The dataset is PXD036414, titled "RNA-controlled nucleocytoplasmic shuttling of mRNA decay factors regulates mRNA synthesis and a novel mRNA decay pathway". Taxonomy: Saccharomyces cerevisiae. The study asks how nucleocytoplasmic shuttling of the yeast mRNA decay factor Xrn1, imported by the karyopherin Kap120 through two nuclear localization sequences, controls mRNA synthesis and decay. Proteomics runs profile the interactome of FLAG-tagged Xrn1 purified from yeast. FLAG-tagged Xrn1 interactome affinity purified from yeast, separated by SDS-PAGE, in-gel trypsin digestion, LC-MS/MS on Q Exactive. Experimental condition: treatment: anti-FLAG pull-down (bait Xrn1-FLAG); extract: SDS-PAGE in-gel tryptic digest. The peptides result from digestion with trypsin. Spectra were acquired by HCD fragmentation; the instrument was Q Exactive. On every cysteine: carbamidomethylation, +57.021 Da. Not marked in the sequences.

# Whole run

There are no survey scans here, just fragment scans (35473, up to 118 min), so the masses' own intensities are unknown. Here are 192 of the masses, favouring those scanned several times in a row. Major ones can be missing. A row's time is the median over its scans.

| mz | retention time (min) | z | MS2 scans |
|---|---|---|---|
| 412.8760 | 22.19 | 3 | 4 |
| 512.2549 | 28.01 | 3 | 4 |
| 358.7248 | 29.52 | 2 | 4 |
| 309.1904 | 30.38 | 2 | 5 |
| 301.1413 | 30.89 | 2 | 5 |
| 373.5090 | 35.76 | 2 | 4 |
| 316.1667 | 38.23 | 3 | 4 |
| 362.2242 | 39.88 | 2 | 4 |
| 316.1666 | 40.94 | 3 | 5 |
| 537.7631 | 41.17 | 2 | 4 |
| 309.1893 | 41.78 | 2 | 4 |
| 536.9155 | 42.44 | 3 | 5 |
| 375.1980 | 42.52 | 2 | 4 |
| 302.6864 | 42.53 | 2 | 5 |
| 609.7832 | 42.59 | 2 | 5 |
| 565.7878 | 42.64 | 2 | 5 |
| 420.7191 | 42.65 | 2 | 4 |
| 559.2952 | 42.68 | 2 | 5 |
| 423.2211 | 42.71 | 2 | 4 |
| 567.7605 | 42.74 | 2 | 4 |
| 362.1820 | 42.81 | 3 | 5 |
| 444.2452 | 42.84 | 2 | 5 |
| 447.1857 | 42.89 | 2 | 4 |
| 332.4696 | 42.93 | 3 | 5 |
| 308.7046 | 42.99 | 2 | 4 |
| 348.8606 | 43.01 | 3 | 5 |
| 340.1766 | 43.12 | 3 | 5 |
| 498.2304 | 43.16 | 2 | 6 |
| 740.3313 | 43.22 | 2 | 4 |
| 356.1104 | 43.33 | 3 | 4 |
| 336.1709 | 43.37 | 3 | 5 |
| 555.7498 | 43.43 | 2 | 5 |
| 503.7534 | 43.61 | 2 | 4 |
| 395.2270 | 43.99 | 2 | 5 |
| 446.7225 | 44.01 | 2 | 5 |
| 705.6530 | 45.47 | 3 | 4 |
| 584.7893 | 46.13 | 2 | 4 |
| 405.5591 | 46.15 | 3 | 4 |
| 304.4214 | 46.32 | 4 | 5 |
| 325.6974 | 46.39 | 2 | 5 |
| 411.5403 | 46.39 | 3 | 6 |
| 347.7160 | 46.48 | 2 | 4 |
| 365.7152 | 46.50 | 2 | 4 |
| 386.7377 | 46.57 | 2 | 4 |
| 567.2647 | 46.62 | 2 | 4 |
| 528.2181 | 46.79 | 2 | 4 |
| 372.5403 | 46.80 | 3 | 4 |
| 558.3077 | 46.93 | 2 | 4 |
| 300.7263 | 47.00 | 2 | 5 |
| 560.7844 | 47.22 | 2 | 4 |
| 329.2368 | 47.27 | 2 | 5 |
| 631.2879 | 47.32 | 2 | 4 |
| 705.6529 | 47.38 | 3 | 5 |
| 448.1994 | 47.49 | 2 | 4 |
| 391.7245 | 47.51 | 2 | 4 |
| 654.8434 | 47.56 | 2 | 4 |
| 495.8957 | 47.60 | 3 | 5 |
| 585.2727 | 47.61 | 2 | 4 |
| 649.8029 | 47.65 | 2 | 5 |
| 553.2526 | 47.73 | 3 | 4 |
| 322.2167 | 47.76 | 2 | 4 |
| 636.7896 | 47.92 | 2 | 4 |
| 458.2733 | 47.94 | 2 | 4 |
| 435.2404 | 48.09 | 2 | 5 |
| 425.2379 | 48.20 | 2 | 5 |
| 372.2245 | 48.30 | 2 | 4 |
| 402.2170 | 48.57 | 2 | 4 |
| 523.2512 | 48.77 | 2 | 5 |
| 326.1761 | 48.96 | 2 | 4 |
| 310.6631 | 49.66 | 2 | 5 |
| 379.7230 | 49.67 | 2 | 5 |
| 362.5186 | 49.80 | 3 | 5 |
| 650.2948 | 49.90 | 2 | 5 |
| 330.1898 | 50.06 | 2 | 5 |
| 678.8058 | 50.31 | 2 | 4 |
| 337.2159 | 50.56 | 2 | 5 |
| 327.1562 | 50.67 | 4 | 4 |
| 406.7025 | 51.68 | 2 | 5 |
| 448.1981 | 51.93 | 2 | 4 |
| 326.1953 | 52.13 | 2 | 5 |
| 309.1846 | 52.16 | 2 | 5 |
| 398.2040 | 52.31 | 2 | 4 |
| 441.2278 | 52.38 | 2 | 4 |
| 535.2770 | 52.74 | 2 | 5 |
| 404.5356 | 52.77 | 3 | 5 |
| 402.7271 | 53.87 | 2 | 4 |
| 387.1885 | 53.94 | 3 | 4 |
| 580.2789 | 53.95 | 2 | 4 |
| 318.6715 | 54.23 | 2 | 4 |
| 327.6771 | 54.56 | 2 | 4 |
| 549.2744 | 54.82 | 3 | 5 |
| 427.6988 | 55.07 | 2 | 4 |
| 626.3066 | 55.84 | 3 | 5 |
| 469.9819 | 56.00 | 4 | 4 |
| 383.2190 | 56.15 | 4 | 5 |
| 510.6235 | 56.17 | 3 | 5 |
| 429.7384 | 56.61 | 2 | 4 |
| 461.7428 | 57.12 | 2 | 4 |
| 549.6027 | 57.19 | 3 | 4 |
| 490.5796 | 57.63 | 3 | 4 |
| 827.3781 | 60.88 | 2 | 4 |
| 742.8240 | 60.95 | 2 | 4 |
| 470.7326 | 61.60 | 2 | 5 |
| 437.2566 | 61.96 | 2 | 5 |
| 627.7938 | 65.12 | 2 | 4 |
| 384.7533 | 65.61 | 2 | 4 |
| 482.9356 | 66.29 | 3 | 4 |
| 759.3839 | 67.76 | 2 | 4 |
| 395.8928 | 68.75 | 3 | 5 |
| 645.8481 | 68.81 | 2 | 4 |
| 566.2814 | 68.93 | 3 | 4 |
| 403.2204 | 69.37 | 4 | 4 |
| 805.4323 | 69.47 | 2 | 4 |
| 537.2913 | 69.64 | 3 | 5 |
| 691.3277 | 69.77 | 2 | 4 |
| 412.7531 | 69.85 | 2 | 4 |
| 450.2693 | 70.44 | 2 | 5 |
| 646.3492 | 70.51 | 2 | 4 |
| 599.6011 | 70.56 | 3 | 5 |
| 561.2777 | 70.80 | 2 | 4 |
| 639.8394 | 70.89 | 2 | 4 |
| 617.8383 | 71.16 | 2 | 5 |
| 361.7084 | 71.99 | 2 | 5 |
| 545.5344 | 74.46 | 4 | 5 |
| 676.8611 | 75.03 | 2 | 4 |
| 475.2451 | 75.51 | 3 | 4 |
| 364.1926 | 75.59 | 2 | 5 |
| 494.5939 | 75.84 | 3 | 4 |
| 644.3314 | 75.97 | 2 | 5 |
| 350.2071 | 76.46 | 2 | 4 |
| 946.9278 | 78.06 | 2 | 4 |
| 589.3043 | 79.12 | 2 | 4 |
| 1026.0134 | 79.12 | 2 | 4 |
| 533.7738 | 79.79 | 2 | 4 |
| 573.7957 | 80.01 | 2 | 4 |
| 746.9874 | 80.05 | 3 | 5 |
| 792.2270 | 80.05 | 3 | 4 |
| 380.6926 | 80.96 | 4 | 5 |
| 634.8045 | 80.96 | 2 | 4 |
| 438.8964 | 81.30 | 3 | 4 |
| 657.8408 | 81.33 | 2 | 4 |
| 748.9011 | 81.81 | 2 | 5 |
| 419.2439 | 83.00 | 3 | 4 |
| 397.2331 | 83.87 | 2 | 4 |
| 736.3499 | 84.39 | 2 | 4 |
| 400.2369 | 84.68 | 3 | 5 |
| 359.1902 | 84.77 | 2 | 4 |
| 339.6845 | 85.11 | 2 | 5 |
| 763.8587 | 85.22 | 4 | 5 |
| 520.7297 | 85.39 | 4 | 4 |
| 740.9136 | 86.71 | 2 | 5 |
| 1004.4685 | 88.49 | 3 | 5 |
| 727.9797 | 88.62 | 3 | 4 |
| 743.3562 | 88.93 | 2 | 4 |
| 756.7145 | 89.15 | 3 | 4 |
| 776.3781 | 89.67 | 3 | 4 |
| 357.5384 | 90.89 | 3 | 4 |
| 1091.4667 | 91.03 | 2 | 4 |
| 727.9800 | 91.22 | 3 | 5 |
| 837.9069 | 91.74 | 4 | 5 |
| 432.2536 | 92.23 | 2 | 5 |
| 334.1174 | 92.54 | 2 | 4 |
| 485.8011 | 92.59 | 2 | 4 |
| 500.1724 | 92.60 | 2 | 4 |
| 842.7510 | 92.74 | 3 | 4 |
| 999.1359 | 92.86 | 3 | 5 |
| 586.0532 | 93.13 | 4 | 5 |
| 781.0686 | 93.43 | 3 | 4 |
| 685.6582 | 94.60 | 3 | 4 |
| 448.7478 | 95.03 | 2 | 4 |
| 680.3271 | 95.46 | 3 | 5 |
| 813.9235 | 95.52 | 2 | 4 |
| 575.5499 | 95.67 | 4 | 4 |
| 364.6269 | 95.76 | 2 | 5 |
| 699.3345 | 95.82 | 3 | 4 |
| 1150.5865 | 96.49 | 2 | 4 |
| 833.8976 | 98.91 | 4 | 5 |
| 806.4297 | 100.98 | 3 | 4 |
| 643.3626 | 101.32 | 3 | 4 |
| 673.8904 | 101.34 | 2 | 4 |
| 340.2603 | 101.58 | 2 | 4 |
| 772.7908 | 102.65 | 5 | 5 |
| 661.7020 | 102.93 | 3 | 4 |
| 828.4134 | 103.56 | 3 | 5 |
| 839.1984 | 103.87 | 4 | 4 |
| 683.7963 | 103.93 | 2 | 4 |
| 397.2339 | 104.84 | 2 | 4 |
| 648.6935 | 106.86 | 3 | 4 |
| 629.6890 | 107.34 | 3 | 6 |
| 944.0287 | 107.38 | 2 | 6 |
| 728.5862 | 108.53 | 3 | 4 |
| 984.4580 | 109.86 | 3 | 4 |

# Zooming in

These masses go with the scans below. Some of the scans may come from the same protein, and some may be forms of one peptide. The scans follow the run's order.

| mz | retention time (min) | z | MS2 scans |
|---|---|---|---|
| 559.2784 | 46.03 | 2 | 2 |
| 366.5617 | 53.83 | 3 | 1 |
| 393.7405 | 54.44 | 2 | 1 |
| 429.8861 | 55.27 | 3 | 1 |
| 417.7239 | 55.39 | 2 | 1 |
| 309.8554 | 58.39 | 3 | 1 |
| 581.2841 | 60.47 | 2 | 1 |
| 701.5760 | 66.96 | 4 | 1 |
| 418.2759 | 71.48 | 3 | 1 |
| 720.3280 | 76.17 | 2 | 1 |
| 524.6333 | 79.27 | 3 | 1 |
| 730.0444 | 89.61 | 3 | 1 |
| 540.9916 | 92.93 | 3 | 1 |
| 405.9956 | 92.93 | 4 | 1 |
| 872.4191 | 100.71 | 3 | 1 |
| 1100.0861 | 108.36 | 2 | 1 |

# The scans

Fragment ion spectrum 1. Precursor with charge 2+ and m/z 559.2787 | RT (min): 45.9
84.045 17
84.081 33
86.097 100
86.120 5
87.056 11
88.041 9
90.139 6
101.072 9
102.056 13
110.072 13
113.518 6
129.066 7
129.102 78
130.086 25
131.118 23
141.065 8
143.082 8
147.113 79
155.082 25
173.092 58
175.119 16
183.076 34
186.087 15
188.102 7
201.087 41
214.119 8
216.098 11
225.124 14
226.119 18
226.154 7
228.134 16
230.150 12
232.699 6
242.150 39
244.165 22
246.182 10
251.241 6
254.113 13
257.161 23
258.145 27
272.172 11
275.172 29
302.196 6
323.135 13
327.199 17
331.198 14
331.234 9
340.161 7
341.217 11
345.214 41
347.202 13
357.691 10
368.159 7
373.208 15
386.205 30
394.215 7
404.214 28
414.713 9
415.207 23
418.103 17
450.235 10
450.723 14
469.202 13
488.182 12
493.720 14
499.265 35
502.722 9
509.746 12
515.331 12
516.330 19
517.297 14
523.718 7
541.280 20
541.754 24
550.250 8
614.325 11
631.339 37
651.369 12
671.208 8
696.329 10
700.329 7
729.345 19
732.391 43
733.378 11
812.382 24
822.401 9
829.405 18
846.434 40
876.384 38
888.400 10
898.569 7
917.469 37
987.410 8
Matched peaks: [(147.113, "y1 +K"), (275.172, "y2 +Q"), (404.214, "y3 +E"), (517.297, "y4 +I"), (631.339, "y5 +N"), (732.391, "y6 +T"), (846.434, "y7 +N"), (917.469, "y8 +A"), (201.087, "b2 +EA"), (129.102, "y1-H2O"), (130.086, "y1-NH3"), (257.161, "y2-H2O"), (258.145, "y2-NH3"), (386.205, "y3-H2O"), (357.691, "y6-H2O++"), (829.405, "y7-NH3"), (414.713, "y7-H2O++"), (415.207, "y7-NH3++"), (450.235, "y8-H2O++"), (450.723, "y8-NH3++"), (183.076, "b2-H2O"), (254.113, "b3-H2O"), (368.159, "b4-H2O"), (469.202, "b5-H2O"), (696.329, "b7-H2O"), (102.056, "a1"), (173.092, "a2"), (143.082, "internal AA"), (186.087, "internal AN"), (188.102, "internal NT-CO"), (216.098, "internal NT"), (228.134, "internal NI"), (84.045, "imm. E-H2O"), (84.081, "imm. K-NH3"), (86.097, "imm. L/I"), (87.056, "imm. N"), (101.072, "imm. Q")]
Putative IDs:
1. EAANTNIEQK (99%)

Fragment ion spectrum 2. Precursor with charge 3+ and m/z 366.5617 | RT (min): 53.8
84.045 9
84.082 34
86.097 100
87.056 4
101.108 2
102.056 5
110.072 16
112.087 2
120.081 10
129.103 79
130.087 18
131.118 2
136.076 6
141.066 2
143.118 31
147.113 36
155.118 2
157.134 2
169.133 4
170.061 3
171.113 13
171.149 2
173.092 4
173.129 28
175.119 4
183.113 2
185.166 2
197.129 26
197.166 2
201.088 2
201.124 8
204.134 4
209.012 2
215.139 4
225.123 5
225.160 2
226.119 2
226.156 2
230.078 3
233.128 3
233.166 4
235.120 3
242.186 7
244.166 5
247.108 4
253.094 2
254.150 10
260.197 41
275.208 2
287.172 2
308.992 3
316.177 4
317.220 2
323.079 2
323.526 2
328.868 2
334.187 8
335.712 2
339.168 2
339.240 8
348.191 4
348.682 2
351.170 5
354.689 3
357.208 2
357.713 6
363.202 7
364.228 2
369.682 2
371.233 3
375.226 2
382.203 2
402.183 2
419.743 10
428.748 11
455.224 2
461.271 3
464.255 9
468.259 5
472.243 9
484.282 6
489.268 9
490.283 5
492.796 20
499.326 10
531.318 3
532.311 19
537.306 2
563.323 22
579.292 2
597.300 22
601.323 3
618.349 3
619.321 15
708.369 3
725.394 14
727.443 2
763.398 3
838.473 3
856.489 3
Matched peaks: [(147.113, "y1 +K"), (260.197, "y2 +I"), (375.226, "y3 +D"), (727.443, "y6 +VRP"), (364.228, "y6++"), (856.489, "y7 +E"), (428.748, "y7++"), (492.796, "y8++ +K"), (328.868, "y8+++"), (242.186, "b2 +IK"), (371.233, "b3 +E"), (838.473, "b7"), (419.743, "b7++"), (129.103, "y1-H2O"), (130.087, "y1-NH3"), (484.282, "y8-NH3++"), (225.160, "b2-NH3"), (468.259, "internal VRPD"), (84.045, "imm. E-H2O"), (84.082, "imm. K-NH3"), (86.097, "imm. L/I"), (101.108, "imm. K"), (102.056, "imm. E"), (112.087, "imm. R-NH3")]
Putative IDs:
1. IKEVRPDIK (99%)

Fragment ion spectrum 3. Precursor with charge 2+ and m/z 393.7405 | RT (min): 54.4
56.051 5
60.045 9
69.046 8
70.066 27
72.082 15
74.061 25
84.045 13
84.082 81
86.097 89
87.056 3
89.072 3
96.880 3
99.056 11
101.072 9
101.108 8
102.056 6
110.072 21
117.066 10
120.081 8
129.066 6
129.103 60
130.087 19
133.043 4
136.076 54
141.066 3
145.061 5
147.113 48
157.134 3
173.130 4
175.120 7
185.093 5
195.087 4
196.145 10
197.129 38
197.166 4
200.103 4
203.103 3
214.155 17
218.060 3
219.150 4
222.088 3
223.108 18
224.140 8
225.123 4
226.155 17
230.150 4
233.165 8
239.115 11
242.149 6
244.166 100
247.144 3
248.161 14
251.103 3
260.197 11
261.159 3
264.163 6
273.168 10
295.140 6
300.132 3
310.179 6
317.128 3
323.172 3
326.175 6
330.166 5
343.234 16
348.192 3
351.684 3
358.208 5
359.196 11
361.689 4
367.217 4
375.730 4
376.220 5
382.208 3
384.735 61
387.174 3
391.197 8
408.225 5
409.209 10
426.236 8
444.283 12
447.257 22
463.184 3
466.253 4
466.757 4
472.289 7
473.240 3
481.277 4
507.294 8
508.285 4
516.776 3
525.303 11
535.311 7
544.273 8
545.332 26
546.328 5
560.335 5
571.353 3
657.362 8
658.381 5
Matched peaks: [(147.113, "y1 +K"), (244.166, "y2 +P"), (343.234, "y3 +V"), (444.283, "y4 +T"), (545.332, "y5 +T"), (273.168, "y5++"), (242.149, "b2 +QI"), (129.103, "y1-H2O"), (130.087, "y1-NH3"), (226.155, "y2-H2O"), (264.163, "y5-H2O++"), (224.140, "b2-H2O"), (225.123, "b2-NH3"), (326.175, "b3-NH3"), (426.236, "b4-H2O"), (525.303, "b5-H2O"), (101.072, "a1"), (214.155, "a2"), (384.735, "p-H2O++"), (185.093, "internal TT-H2O"), (197.129, "internal VP"), (203.103, "internal TT"), (70.066, "imm. P"), (72.082, "imm. V"), (74.061, "imm. T"), (84.045, "imm. Q-NH3"), (84.082, "imm. K-NH3"), (86.097, "imm. L/I"), (101.108, "imm. K")]
Putative IDs:
1. QITTVPK (98%)

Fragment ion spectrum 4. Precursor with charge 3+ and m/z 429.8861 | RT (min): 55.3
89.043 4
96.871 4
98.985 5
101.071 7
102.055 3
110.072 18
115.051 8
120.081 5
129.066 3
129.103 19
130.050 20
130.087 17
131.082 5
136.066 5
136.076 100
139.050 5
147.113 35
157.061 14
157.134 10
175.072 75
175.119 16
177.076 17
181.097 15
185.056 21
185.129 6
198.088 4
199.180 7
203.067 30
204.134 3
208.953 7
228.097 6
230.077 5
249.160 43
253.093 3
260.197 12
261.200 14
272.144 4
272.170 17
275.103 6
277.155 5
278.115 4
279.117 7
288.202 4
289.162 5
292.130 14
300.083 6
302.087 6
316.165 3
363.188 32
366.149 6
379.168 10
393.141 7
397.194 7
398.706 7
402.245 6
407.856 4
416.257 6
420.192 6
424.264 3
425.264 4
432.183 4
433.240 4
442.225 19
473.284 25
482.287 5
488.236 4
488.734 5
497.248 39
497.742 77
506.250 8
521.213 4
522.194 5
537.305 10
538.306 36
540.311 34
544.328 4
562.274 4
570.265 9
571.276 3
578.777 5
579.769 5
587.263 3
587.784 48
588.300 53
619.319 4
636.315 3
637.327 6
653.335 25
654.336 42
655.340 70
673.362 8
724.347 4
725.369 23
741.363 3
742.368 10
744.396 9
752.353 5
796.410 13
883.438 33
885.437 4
Matched peaks: [(175.119, "y1 +R"), (289.162, "y2 +N"), (402.245, "y3 +I"), (473.284, "y4 +A"), (725.369, "y6 +HD"), (363.188, "y6++"), (796.410, "y7 +A"), (398.706, "y7++"), (883.438, "y8 +S"), (442.225, "y8++"), (506.250, "y9++ +Q"), (587.784, "y10++ +Y"), (277.155, "b2 +IY"), (497.248, "y9-H2O++"), (497.742, "y9-NH3++"), (578.777, "y10-H2O++"), (249.160, "a2"), (157.134, "internal AI-CO"), (185.129, "internal AI"), (253.093, "internal HD"), (292.130, "internal YQ"), (101.071, "imm. Q"), (110.072, "imm. H"), (136.076, "imm. Y")]
Putative IDs:
1. IYQSAHDAINR (99%)

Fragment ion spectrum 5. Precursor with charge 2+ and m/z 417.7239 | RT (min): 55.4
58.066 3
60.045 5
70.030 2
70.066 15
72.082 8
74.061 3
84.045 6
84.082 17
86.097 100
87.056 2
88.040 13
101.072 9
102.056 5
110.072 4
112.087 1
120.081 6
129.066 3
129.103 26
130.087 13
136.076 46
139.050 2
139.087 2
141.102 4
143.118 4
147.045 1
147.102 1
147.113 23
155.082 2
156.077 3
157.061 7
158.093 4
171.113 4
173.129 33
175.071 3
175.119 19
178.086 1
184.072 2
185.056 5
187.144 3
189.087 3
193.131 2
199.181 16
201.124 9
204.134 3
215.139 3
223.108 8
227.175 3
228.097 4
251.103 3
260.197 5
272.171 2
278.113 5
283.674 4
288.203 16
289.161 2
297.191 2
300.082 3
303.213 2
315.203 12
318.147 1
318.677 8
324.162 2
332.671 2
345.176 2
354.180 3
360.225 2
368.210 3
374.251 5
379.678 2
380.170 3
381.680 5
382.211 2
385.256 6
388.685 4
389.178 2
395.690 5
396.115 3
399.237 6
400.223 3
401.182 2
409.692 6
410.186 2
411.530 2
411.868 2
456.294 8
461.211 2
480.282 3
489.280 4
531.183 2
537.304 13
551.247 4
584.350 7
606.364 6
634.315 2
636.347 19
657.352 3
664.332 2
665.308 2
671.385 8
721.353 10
Matched peaks: [(147.113, "y1 +K"), (551.247, "y4 +M[Oxidation]EQ"), (664.332, "y5 +I"), (332.671, "y5++"), (721.353, "y6 +G"), (171.113, "b2 +LG"), (129.103, "y1-H2O"), (130.087, "y1-NH3"), (657.352, "y6-CH4SO"), (143.118, "a2"), (318.147, "internal GIM[Oxidation]"), (84.045, "imm. E-H2O"), (84.082, "imm. K-NH3"), (86.097, "imm. L/I"), (101.072, "imm. Q"), (102.056, "imm. E")]
Putative IDs:
1. LGIM[Oxidation]EQK (90%)

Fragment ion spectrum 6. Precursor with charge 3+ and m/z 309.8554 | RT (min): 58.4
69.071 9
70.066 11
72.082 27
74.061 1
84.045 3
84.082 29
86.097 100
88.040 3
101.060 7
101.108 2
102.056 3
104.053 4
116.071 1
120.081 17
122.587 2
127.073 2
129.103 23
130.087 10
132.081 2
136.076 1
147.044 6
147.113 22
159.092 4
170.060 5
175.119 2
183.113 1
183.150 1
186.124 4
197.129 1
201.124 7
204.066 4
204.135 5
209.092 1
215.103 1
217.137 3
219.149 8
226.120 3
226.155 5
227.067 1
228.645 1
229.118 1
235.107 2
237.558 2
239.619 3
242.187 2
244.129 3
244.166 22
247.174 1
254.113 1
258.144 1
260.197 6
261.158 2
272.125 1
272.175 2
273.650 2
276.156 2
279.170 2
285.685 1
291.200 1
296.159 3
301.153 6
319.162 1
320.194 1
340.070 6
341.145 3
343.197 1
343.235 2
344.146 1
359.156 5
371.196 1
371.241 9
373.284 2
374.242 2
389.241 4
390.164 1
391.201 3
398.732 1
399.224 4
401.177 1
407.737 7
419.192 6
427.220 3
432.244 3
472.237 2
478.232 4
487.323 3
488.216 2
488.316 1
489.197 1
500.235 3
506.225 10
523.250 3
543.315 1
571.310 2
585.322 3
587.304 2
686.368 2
Matched peaks: [(147.113, "y1 +K"), (74.061, "y1++"), (244.166, "y2 +P"), (122.587, "y2++"), (343.235, "y3 +V"), (587.304, "y5 +DE"), (686.368, "y6 +V"), (407.737, "y7++ +K"), (242.187, "b2 +IK"), (228.645, "b4++ +VD"), (585.322, "b5 +E"), (129.103, "y1-H2O"), (130.087, "y1-NH3"), (226.155, "y2-H2O"), (398.732, "y7-H2O++"), (399.224, "y7-NH3++"), (197.129, "internal VP"), (201.124, "internal EV-CO"), (215.103, "internal VD"), (229.118, "internal EV"), (343.197, "internal KVD"), (344.146, "internal VDE"), (472.237, "internal KVDE"), (70.066, "imm. P"), (72.082, "imm. V"), (84.045, "imm. E-H2O"), (84.082, "imm. K-NH3"), (86.097, "imm. L/I"), (88.040, "imm. D"), (101.108, "imm. K"), (102.056, "imm. E")]
Putative IDs:
1. IKVDEVPK (99%)

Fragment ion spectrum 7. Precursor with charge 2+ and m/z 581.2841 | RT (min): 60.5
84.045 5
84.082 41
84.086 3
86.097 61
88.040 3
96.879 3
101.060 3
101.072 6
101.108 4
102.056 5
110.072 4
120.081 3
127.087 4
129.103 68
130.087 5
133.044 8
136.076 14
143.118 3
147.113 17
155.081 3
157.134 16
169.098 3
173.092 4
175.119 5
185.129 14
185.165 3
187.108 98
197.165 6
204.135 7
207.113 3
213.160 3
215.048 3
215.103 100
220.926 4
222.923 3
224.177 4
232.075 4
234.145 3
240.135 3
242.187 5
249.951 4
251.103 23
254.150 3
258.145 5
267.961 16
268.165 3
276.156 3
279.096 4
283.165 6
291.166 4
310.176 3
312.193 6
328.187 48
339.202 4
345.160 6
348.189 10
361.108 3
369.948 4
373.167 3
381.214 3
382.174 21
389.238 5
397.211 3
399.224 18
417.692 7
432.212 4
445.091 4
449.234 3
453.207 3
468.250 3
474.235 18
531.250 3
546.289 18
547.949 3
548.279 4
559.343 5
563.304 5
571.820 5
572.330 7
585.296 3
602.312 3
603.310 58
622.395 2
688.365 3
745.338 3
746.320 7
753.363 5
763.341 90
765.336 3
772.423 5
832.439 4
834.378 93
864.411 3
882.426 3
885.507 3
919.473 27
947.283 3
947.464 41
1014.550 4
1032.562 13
Matched peaks: [(147.113, "y1 +K"), (204.135, "y2 +G"), (291.166, "y3 +S"), (348.189, "y4 +G"), (449.234, "y5 +T"), (546.289, "y6 +P"), (603.310, "y7 +G"), (763.341, "y8 +C"), (382.174, "y8++"), (834.378, "y9 +A"), (417.692, "y9++"), (947.464, "y10 +L"), (474.235, "y10++"), (215.103, "b2 +DV"), (328.187, "b3 +L"), (399.224, "b4 +A"), (129.103, "y1-H2O"), (130.087, "y1-NH3"), (432.212, "y5-NH3"), (585.296, "y7-H2O"), (745.338, "y8-H2O"), (746.320, "y8-NH3"), (373.167, "y8-H2O++"), (310.176, "b3-H2O"), (381.214, "b4-H2O"), (88.040, "a1"), (187.108, "a2"), (127.087, "internal GP-CO"), (155.081, "internal GP"), (157.134, "internal LA-CO"), (185.129, "internal LA"), (185.165, "internal VL-CO"), (213.160, "internal VL"), (232.075, "internal AC"), (345.160, "internal LAC"), (84.082, "imm. K-NH3"), (86.097, "imm. L/I"), (101.108, "imm. K"), (133.044, "imm. C(cam)")]
Putative IDs:
1. DVLACGPTGSGK (99%)

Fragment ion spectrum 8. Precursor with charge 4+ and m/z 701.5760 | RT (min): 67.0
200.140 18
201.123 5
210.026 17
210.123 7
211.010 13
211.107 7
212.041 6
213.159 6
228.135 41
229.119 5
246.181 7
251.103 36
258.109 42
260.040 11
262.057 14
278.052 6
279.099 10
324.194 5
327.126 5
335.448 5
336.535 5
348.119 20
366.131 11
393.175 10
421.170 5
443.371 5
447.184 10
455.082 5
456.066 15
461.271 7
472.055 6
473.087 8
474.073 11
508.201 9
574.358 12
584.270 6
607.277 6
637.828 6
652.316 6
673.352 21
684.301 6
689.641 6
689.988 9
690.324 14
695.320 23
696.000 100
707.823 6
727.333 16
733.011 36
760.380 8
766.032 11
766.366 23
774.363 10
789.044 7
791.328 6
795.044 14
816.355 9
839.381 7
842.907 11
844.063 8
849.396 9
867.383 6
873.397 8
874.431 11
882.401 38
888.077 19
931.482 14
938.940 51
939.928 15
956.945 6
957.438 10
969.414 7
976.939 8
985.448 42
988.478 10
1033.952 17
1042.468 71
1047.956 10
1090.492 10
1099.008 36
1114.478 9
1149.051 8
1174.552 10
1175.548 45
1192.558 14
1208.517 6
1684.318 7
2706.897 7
Matched peaks: [(246.181, "y2 +VK"), (574.358, "y5 +SQI"), (931.482, "y8 +NNE"), (1175.548, "y10 +ED"), (652.316, "y11++ +K"), (956.945, "y16++"), (985.448, "y17++ +G"), (1042.468, "y18++ +N"), (695.320, "y18+++"), (1099.008, "y19++ +I"), (733.011, "y19+++"), (766.032, "y20+++ +V"), (795.044, "y21+++ +S"), (849.396, "y22+++ +Y"), (258.109, "b3 +AAD"), (421.170, "b4 +Y"), (508.201, "b5 +S"), (607.277, "b6 +V"), (976.939, "y17-NH3++"), (1033.952, "y18-NH3++"), (1090.492, "y19-NH3++"), (873.397, "b9-H2O"), (393.175, "a4"), (348.119, "internal DYS-H2O"), (366.131, "internal DYS"), (766.366, "y20+++ isotope"), (957.438, "y16++ isotope")]
Putative IDs:
1. AADYSVINGNDENHKEDNNESQIVK (99%)

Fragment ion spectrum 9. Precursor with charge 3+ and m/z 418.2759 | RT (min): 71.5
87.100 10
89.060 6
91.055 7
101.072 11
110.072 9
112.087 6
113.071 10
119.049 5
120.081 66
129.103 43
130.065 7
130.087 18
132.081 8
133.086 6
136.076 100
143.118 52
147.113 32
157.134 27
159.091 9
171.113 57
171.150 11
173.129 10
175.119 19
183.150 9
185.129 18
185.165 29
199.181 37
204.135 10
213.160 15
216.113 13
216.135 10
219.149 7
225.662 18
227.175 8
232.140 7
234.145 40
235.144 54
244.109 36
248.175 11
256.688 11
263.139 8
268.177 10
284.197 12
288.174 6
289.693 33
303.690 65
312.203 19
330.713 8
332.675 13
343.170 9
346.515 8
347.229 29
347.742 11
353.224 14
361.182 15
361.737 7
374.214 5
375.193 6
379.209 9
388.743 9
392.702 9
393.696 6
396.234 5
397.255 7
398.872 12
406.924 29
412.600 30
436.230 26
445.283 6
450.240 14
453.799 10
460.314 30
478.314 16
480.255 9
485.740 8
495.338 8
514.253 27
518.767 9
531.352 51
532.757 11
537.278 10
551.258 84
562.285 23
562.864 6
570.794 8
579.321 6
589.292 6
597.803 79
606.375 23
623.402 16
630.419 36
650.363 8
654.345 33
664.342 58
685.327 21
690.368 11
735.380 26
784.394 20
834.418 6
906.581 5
Matched peaks: [(147.113, "y1 +K"), (234.145, "y2 +S"), (347.229, "y3 +L"), (460.314, "y4 +L"), (531.352, "y5 +A"), (630.419, "y6 +V"), (562.864, "y10++"), (495.338, "b4"), (248.175, "b4++"), (623.402, "b5 +Q"), (312.203, "b5++"), (361.737, "b6++ +V"), (397.255, "b7++ +A"), (906.581, "b8 +L"), (453.799, "b8++"), (129.103, "y1-H2O"), (130.087, "y1-NH3"), (216.135, "y2-H2O"), (268.177, "b2-NH3"), (478.314, "b4-NH3"), (606.375, "b5-NH3"), (303.690, "b5-NH3++"), (353.224, "b6-NH3++"), (388.743, "b7-NH3++"), (445.283, "b8-NH3++"), (412.600, "p-NH3+++"), (284.197, "internal VAL"), (101.072, "imm. Q"), (112.087, "imm. R-NH3")]
Putative IDs:
1. KRPLQVALLSK (99%)

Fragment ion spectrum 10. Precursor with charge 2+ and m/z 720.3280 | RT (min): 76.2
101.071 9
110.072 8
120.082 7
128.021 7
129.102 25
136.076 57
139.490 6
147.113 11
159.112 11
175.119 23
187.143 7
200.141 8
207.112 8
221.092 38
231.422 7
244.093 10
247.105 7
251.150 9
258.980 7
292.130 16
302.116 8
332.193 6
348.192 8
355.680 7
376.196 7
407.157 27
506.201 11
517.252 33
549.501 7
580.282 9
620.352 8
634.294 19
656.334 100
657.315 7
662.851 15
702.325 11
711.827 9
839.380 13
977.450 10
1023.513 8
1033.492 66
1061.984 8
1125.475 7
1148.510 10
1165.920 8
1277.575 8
Matched peaks: [(147.113, "y1 +K"), (580.282, "y5"), (1033.492, "y9"), (517.252, "y9++"), (1148.510, "y10 +D"), (221.092, "b2 +YG"), (292.130, "b3 +A"), (407.157, "b4 +D"), (129.102, "y1-H2O"), (244.093, "internal GAD"), (120.082, "imm. F"), (136.076, "imm. Y")]
Putative IDs:
1. YGADPNEIDGFNK (90%)

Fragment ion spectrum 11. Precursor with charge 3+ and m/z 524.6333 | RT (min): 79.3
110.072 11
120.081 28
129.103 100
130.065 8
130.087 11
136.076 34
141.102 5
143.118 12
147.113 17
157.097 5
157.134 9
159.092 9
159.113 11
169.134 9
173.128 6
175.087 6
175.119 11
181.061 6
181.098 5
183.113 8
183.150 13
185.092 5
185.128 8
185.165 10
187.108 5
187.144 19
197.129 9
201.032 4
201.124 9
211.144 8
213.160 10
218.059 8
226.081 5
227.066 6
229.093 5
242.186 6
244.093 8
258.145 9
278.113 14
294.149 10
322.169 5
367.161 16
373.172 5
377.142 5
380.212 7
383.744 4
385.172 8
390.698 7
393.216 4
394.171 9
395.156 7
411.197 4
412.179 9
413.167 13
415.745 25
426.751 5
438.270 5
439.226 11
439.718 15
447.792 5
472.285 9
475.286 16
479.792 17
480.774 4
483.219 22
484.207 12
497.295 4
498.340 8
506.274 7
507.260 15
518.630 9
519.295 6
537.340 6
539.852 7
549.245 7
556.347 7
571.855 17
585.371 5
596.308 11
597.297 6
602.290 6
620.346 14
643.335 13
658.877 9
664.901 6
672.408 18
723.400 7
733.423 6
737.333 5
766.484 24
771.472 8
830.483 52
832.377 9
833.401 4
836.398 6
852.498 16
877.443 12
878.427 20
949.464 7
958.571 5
Matched peaks: [(147.113, "y1 +K"), (294.149, "y2 +M[Oxidation]"), (393.216, "y3 +V"), (507.260, "y4 +N"), (620.346, "y5 +I"), (733.423, "y6 +I"), (830.483, "y7 +P"), (415.745, "y7++"), (958.571, "y8 +K"), (479.792, "y8++"), (571.855, "y10++ +AI"), (664.901, "y12++ +SV"), (244.093, "b2 +QD"), (129.103, "y1-H2O"), (130.087, "y1-NH3"), (556.347, "y5-CH4SO"), (766.484, "y7-CH4SO"), (383.744, "y7-CH4SO++"), (447.792, "y8-CH4SO++"), (539.852, "y10-CH4SO++"), (226.081, "b2-H2O"), (227.066, "b2-NH3"), (412.179, "b4-H2O"), (413.167, "b4-NH3"), (483.219, "b5-H2O"), (484.207, "b5-NH3"), (596.308, "b6-H2O"), (597.297, "b6-NH3"), (518.630, "p-H2O+++"), (258.145, "internal SVA"), (373.172, "internal DSVA"), (438.270, "internal PIIN"), (537.340, "internal PIINV")]
Putative IDs:
1. QDSVAIKPIINVM[Oxidation]K (99%)

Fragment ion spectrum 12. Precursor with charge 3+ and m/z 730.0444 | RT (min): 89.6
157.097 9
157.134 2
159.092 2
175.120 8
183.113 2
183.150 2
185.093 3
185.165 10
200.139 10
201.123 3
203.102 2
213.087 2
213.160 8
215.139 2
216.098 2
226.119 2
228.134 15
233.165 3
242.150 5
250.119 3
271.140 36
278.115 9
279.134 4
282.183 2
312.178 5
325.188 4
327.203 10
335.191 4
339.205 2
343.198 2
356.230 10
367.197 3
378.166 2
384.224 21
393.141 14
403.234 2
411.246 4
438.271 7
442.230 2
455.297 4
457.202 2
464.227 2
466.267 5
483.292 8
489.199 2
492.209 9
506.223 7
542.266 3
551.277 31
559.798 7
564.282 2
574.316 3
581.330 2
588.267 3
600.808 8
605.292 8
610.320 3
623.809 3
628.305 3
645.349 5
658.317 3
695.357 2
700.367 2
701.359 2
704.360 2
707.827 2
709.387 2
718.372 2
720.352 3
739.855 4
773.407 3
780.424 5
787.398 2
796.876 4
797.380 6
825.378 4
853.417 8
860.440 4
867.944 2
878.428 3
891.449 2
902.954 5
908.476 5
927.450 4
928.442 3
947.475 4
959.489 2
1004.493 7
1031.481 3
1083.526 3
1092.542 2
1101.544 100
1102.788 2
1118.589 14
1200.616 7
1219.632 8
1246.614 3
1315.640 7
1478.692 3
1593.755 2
Matched peaks: [(175.120, "y1 +R"), (312.178, "y2 +H"), (411.246, "y3 +V"), (574.316, "y4 +Y"), (645.349, "y5 +A"), (773.407, "y6 +Q"), (860.440, "y7 +S"), (947.475, "y8 +S"), (1004.493, "y9 +G"), (1101.544, "y10 +P"), (551.277, "y10++"), (1200.616, "y11 +V"), (600.808, "y11++"), (1315.640, "y12 +D"), (658.317, "y12++"), (1478.692, "y13 +Y"), (739.855, "y13++"), (796.876, "y14++ +N"), (853.417, "y15++ +I"), (902.954, "y16++ +V"), (959.489, "y17++ +L"), (157.097, "b2 +GV"), (271.140, "b3 +N"), (384.224, "b4 +L"), (483.292, "b5 +V"), (1083.526, "y10-H2O"), (542.266, "y10-H2O++"), (367.197, "b4-NH3"), (466.267, "b5-NH3"), (356.230, "a4"), (455.297, "a5"), (185.165, "internal LV-CO"), (200.139, "internal NL-CO"), (213.160, "internal LV"), (216.098, "internal SQ"), (228.134, "internal NL"), (250.119, "internal NY-CO"), (278.115, "internal NY"), (327.203, "internal VNL"), (378.166, "internal YDV"), (393.141, "internal NYD"), (457.202, "internal PGSSQ"), (492.209, "internal NYDV"), (506.223, "internal INYD"), (797.380, "y14++ isotope")]
Putative IDs:
1. GVNLVINYDVPGSSQAYVHR (99%)

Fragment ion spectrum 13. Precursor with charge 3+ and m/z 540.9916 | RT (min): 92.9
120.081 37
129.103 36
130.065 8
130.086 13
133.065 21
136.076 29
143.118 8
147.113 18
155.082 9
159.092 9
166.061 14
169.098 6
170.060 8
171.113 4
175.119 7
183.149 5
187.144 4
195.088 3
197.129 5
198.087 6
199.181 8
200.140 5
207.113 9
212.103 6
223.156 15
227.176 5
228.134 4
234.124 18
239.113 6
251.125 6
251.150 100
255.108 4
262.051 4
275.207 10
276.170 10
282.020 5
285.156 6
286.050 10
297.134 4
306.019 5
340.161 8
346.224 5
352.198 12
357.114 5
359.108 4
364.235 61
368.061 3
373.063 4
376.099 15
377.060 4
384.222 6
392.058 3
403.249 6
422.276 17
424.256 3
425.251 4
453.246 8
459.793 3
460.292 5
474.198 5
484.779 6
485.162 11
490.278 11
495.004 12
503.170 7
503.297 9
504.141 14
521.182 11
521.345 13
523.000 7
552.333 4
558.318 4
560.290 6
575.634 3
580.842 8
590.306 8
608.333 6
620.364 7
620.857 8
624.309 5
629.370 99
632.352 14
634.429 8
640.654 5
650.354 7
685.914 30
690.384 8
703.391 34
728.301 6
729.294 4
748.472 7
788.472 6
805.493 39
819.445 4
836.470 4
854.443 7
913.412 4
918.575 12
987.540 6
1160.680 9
Matched peaks: [(147.113, "y1 +K"), (275.207, "y2 +K"), (422.276, "y3 +F"), (521.345, "y4 +V"), (634.429, "y5 +L"), (748.472, "y6 +N"), (805.493, "y7 +G"), (403.249, "y7++"), (918.575, "y8 +L"), (459.793, "y8++"), (552.333, "y11++ +GGA"), (1160.680, "y12 +G"), (580.842, "y12++"), (629.370, "y13++ +P"), (685.914, "y14++ +I"), (503.297, "y15+++ +H"), (251.150, "b2 +LH"), (364.235, "b3 +I"), (632.352, "b7"), (703.391, "b8 +A"), (352.198, "b8++"), (987.540, "b11 +LGN"), (129.103, "y1-H2O"), (130.086, "y1-NH3"), (788.472, "y7-NH3"), (620.857, "y13-NH3++"), (346.224, "b3-H2O"), (223.156, "a2"), (143.118, "internal LG-CO"), (155.082, "internal PG"), (171.113, "internal LG"), (200.140, "internal NL-CO"), (212.103, "internal PGG"), (228.134, "internal NL"), (276.170, "internal FK"), (285.156, "internal LGN"), (340.161, "internal PGGGA"), (384.222, "internal GNLV"), (453.246, "internal PGGGAL"), (120.081, "imm. F")]
Putative IDs:
1. LHIPGGGALGNLVFKK (99%)

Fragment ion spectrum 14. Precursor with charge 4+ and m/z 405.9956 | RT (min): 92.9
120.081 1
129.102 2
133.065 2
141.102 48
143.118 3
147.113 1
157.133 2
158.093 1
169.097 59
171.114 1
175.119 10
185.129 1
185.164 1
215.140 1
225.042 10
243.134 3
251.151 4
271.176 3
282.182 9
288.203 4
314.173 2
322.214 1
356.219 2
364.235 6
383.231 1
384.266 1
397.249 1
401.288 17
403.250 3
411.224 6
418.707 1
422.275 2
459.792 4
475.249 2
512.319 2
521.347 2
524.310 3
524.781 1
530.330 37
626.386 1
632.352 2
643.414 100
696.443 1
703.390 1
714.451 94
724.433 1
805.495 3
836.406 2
The same neutral mass as scan 13, in a different charge state and at about the same time. Shared peaks include that scan's b7, b8, y1, y3, y4, y7, y7++ and y8++.
Matched peaks: [(147.113, "y1 +K"), (422.275, "y3 +FK"), (521.347, "y4 +V"), (805.495, "y7 +GNL"), (403.250, "y7++"), (459.792, "y8++ +L"), (251.151, "b2 +LH"), (364.235, "b3 +I"), (632.352, "b7"), (703.390, "b8 +A"), (129.102, "y1-H2O"), (120.081, "imm. F")]
Putative IDs:
1. LHIPGGGALGNLVFKK (90%)

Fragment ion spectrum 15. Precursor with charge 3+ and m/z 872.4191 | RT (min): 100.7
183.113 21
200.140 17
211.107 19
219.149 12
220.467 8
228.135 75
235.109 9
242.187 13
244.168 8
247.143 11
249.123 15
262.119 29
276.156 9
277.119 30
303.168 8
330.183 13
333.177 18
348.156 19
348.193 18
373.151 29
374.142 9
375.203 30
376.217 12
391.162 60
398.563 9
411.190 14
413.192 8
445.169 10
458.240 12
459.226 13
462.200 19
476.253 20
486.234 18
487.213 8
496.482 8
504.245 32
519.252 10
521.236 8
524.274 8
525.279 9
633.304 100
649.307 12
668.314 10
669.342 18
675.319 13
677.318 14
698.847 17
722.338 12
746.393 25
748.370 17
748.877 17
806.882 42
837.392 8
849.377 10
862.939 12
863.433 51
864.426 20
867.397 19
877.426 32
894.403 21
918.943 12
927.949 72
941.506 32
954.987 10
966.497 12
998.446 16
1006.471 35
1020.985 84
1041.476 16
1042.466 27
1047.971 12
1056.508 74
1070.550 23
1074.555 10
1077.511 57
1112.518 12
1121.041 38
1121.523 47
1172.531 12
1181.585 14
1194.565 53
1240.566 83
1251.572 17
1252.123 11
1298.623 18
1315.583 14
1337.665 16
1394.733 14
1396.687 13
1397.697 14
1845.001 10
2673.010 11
Matched peaks: [(276.156, "y2 +EK"), (333.177, "y3 +G"), (519.252, "y4 +W"), (677.318, "y6 +GT"), (748.370, "y7 +A"), (1181.585, "y11"), (1396.687, "y13 +NT"), (698.847, "y13++"), (806.882, "y15++ +TD"), (863.433, "y16++ +L"), (927.949, "y17++ +E"), (1020.985, "y18++ +W"), (1056.508, "y19++ +A"), (1121.041, "y20++ +E"), (1194.565, "y21++ +F"), (1251.572, "y22++ +N"), (228.135, "b2 +IN"), (375.203, "b3 +F"), (504.245, "b4 +E"), (633.304, "y12-NH3++"), (918.943, "y17-H2O++"), (1112.518, "y20-NH3++"), (211.107, "b2-NH3"), (486.234, "b4-H2O"), (487.213, "b4-NH3"), (1315.583, "b11-H2O"), (200.140, "a2"), (476.253, "a4"), (249.123, "internal FE-CO"), (262.119, "internal NF"), (277.119, "internal FE"), (348.156, "internal FEA"), (373.151, "internal WGE"), (391.162, "internal NFE"), (462.200, "internal NFEA"), (1397.697, "y13 isotope")]
Putative IDs:
1. INFEAWELTDNTYK[Methyl]GAAGTWGEK (85%)

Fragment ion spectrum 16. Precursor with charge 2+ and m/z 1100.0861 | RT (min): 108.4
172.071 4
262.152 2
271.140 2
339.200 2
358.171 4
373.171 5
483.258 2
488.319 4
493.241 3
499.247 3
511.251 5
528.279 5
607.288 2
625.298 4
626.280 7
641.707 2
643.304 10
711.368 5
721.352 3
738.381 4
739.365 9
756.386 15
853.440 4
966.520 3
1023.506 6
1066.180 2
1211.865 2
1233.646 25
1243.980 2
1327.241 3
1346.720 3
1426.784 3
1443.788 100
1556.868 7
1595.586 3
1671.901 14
Matched peaks: [(262.152, "y2 +SR"), (488.319, "y4 +LI"), (1023.506, "y9"), (1233.646, "y11 +PI"), (1346.720, "y12 +L"), (1443.788, "y13 +P"), (1556.868, "y14 +I"), (1671.901, "y15 +D"), (172.071, "b2 +GN"), (271.140, "b3 +V"), (358.171, "b4 +S"), (528.279, "b6 +GI"), (643.304, "b7 +D"), (756.386, "b8 +I"), (853.440, "b9 +P"), (966.520, "b10 +L"), (511.251, "b6-NH3"), (625.298, "b7-H2O"), (626.280, "b7-NH3"), (738.381, "b8-H2O"), (739.365, "b8-NH3"), (373.171, "internal SGID")]
Putative IDs:
1. GNVSGIDIPLPIGSFEDLISR (99%)

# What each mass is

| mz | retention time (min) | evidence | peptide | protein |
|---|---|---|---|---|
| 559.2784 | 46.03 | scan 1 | EAANTNIEQK | ROK1 |
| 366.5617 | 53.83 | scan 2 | IKEVRPDIK | FAA1 (or a close relative) |
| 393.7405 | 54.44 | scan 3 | QITTVPK | ROK1 |
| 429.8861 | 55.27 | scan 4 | IYQSAHDAINR | FAA1 |
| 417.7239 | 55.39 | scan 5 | LGIM[Oxidation]EQK | FAA1 |
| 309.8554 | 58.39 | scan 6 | IKVDEVPK | SRP40 |
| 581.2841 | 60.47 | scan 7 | DVLACGPTGSGK | ROK1 |
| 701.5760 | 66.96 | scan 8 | AADYSVINGNDENHKEDNNESQIVK | ROK1 |
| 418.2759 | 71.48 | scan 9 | KRPLQVALLSK | ROK1 |
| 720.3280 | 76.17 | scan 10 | YGADPNEIDGFNK | PHO81 |
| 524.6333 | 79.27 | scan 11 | QDSVAIKPIINVM[Oxidation]K | ROK1 |
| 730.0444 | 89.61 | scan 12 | GVNLVINYDVPGSSQAYVHR | ROK1 |
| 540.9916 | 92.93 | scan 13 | LHIPGGGALGNLVFKK | FAA1 |
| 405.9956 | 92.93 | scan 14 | LHIPGGGALGNLVFKK | FAA1 |
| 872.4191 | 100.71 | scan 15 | INFEAWELTDNTYK[Methyl]GAAGTWGEK | SRP40 |
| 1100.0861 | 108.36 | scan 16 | GNVSGIDIPLPIGSFEDLISR | ROK1 |

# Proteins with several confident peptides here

- Scans 1, 3, 7, 8, 9, 11, 12 and 16: 8 peptides of ATP-dependent RNA helicase ROK1 (ROK1, P45818). These scans cover residues 23-47, 106-126, 161-172, 224-234, 339-348, 440-459, 479-492 and 527-533 of its 564 residues.
- Scans 2, 4, 5, 13 and 14: 4 peptides of Long-chain-fatty-acid--CoA ligase 1 (FAA1, P30624). These scans cover residues 217-236, 403-418 and 613-619 of its 700 residues. 1 of the peptides could also come from a close relative.
- Scans 6 and 15: 2 peptides of Suppressor protein SRP40 (SRP40, P32583). These scans cover residues 6-13 and 343-365 of its 406 residues.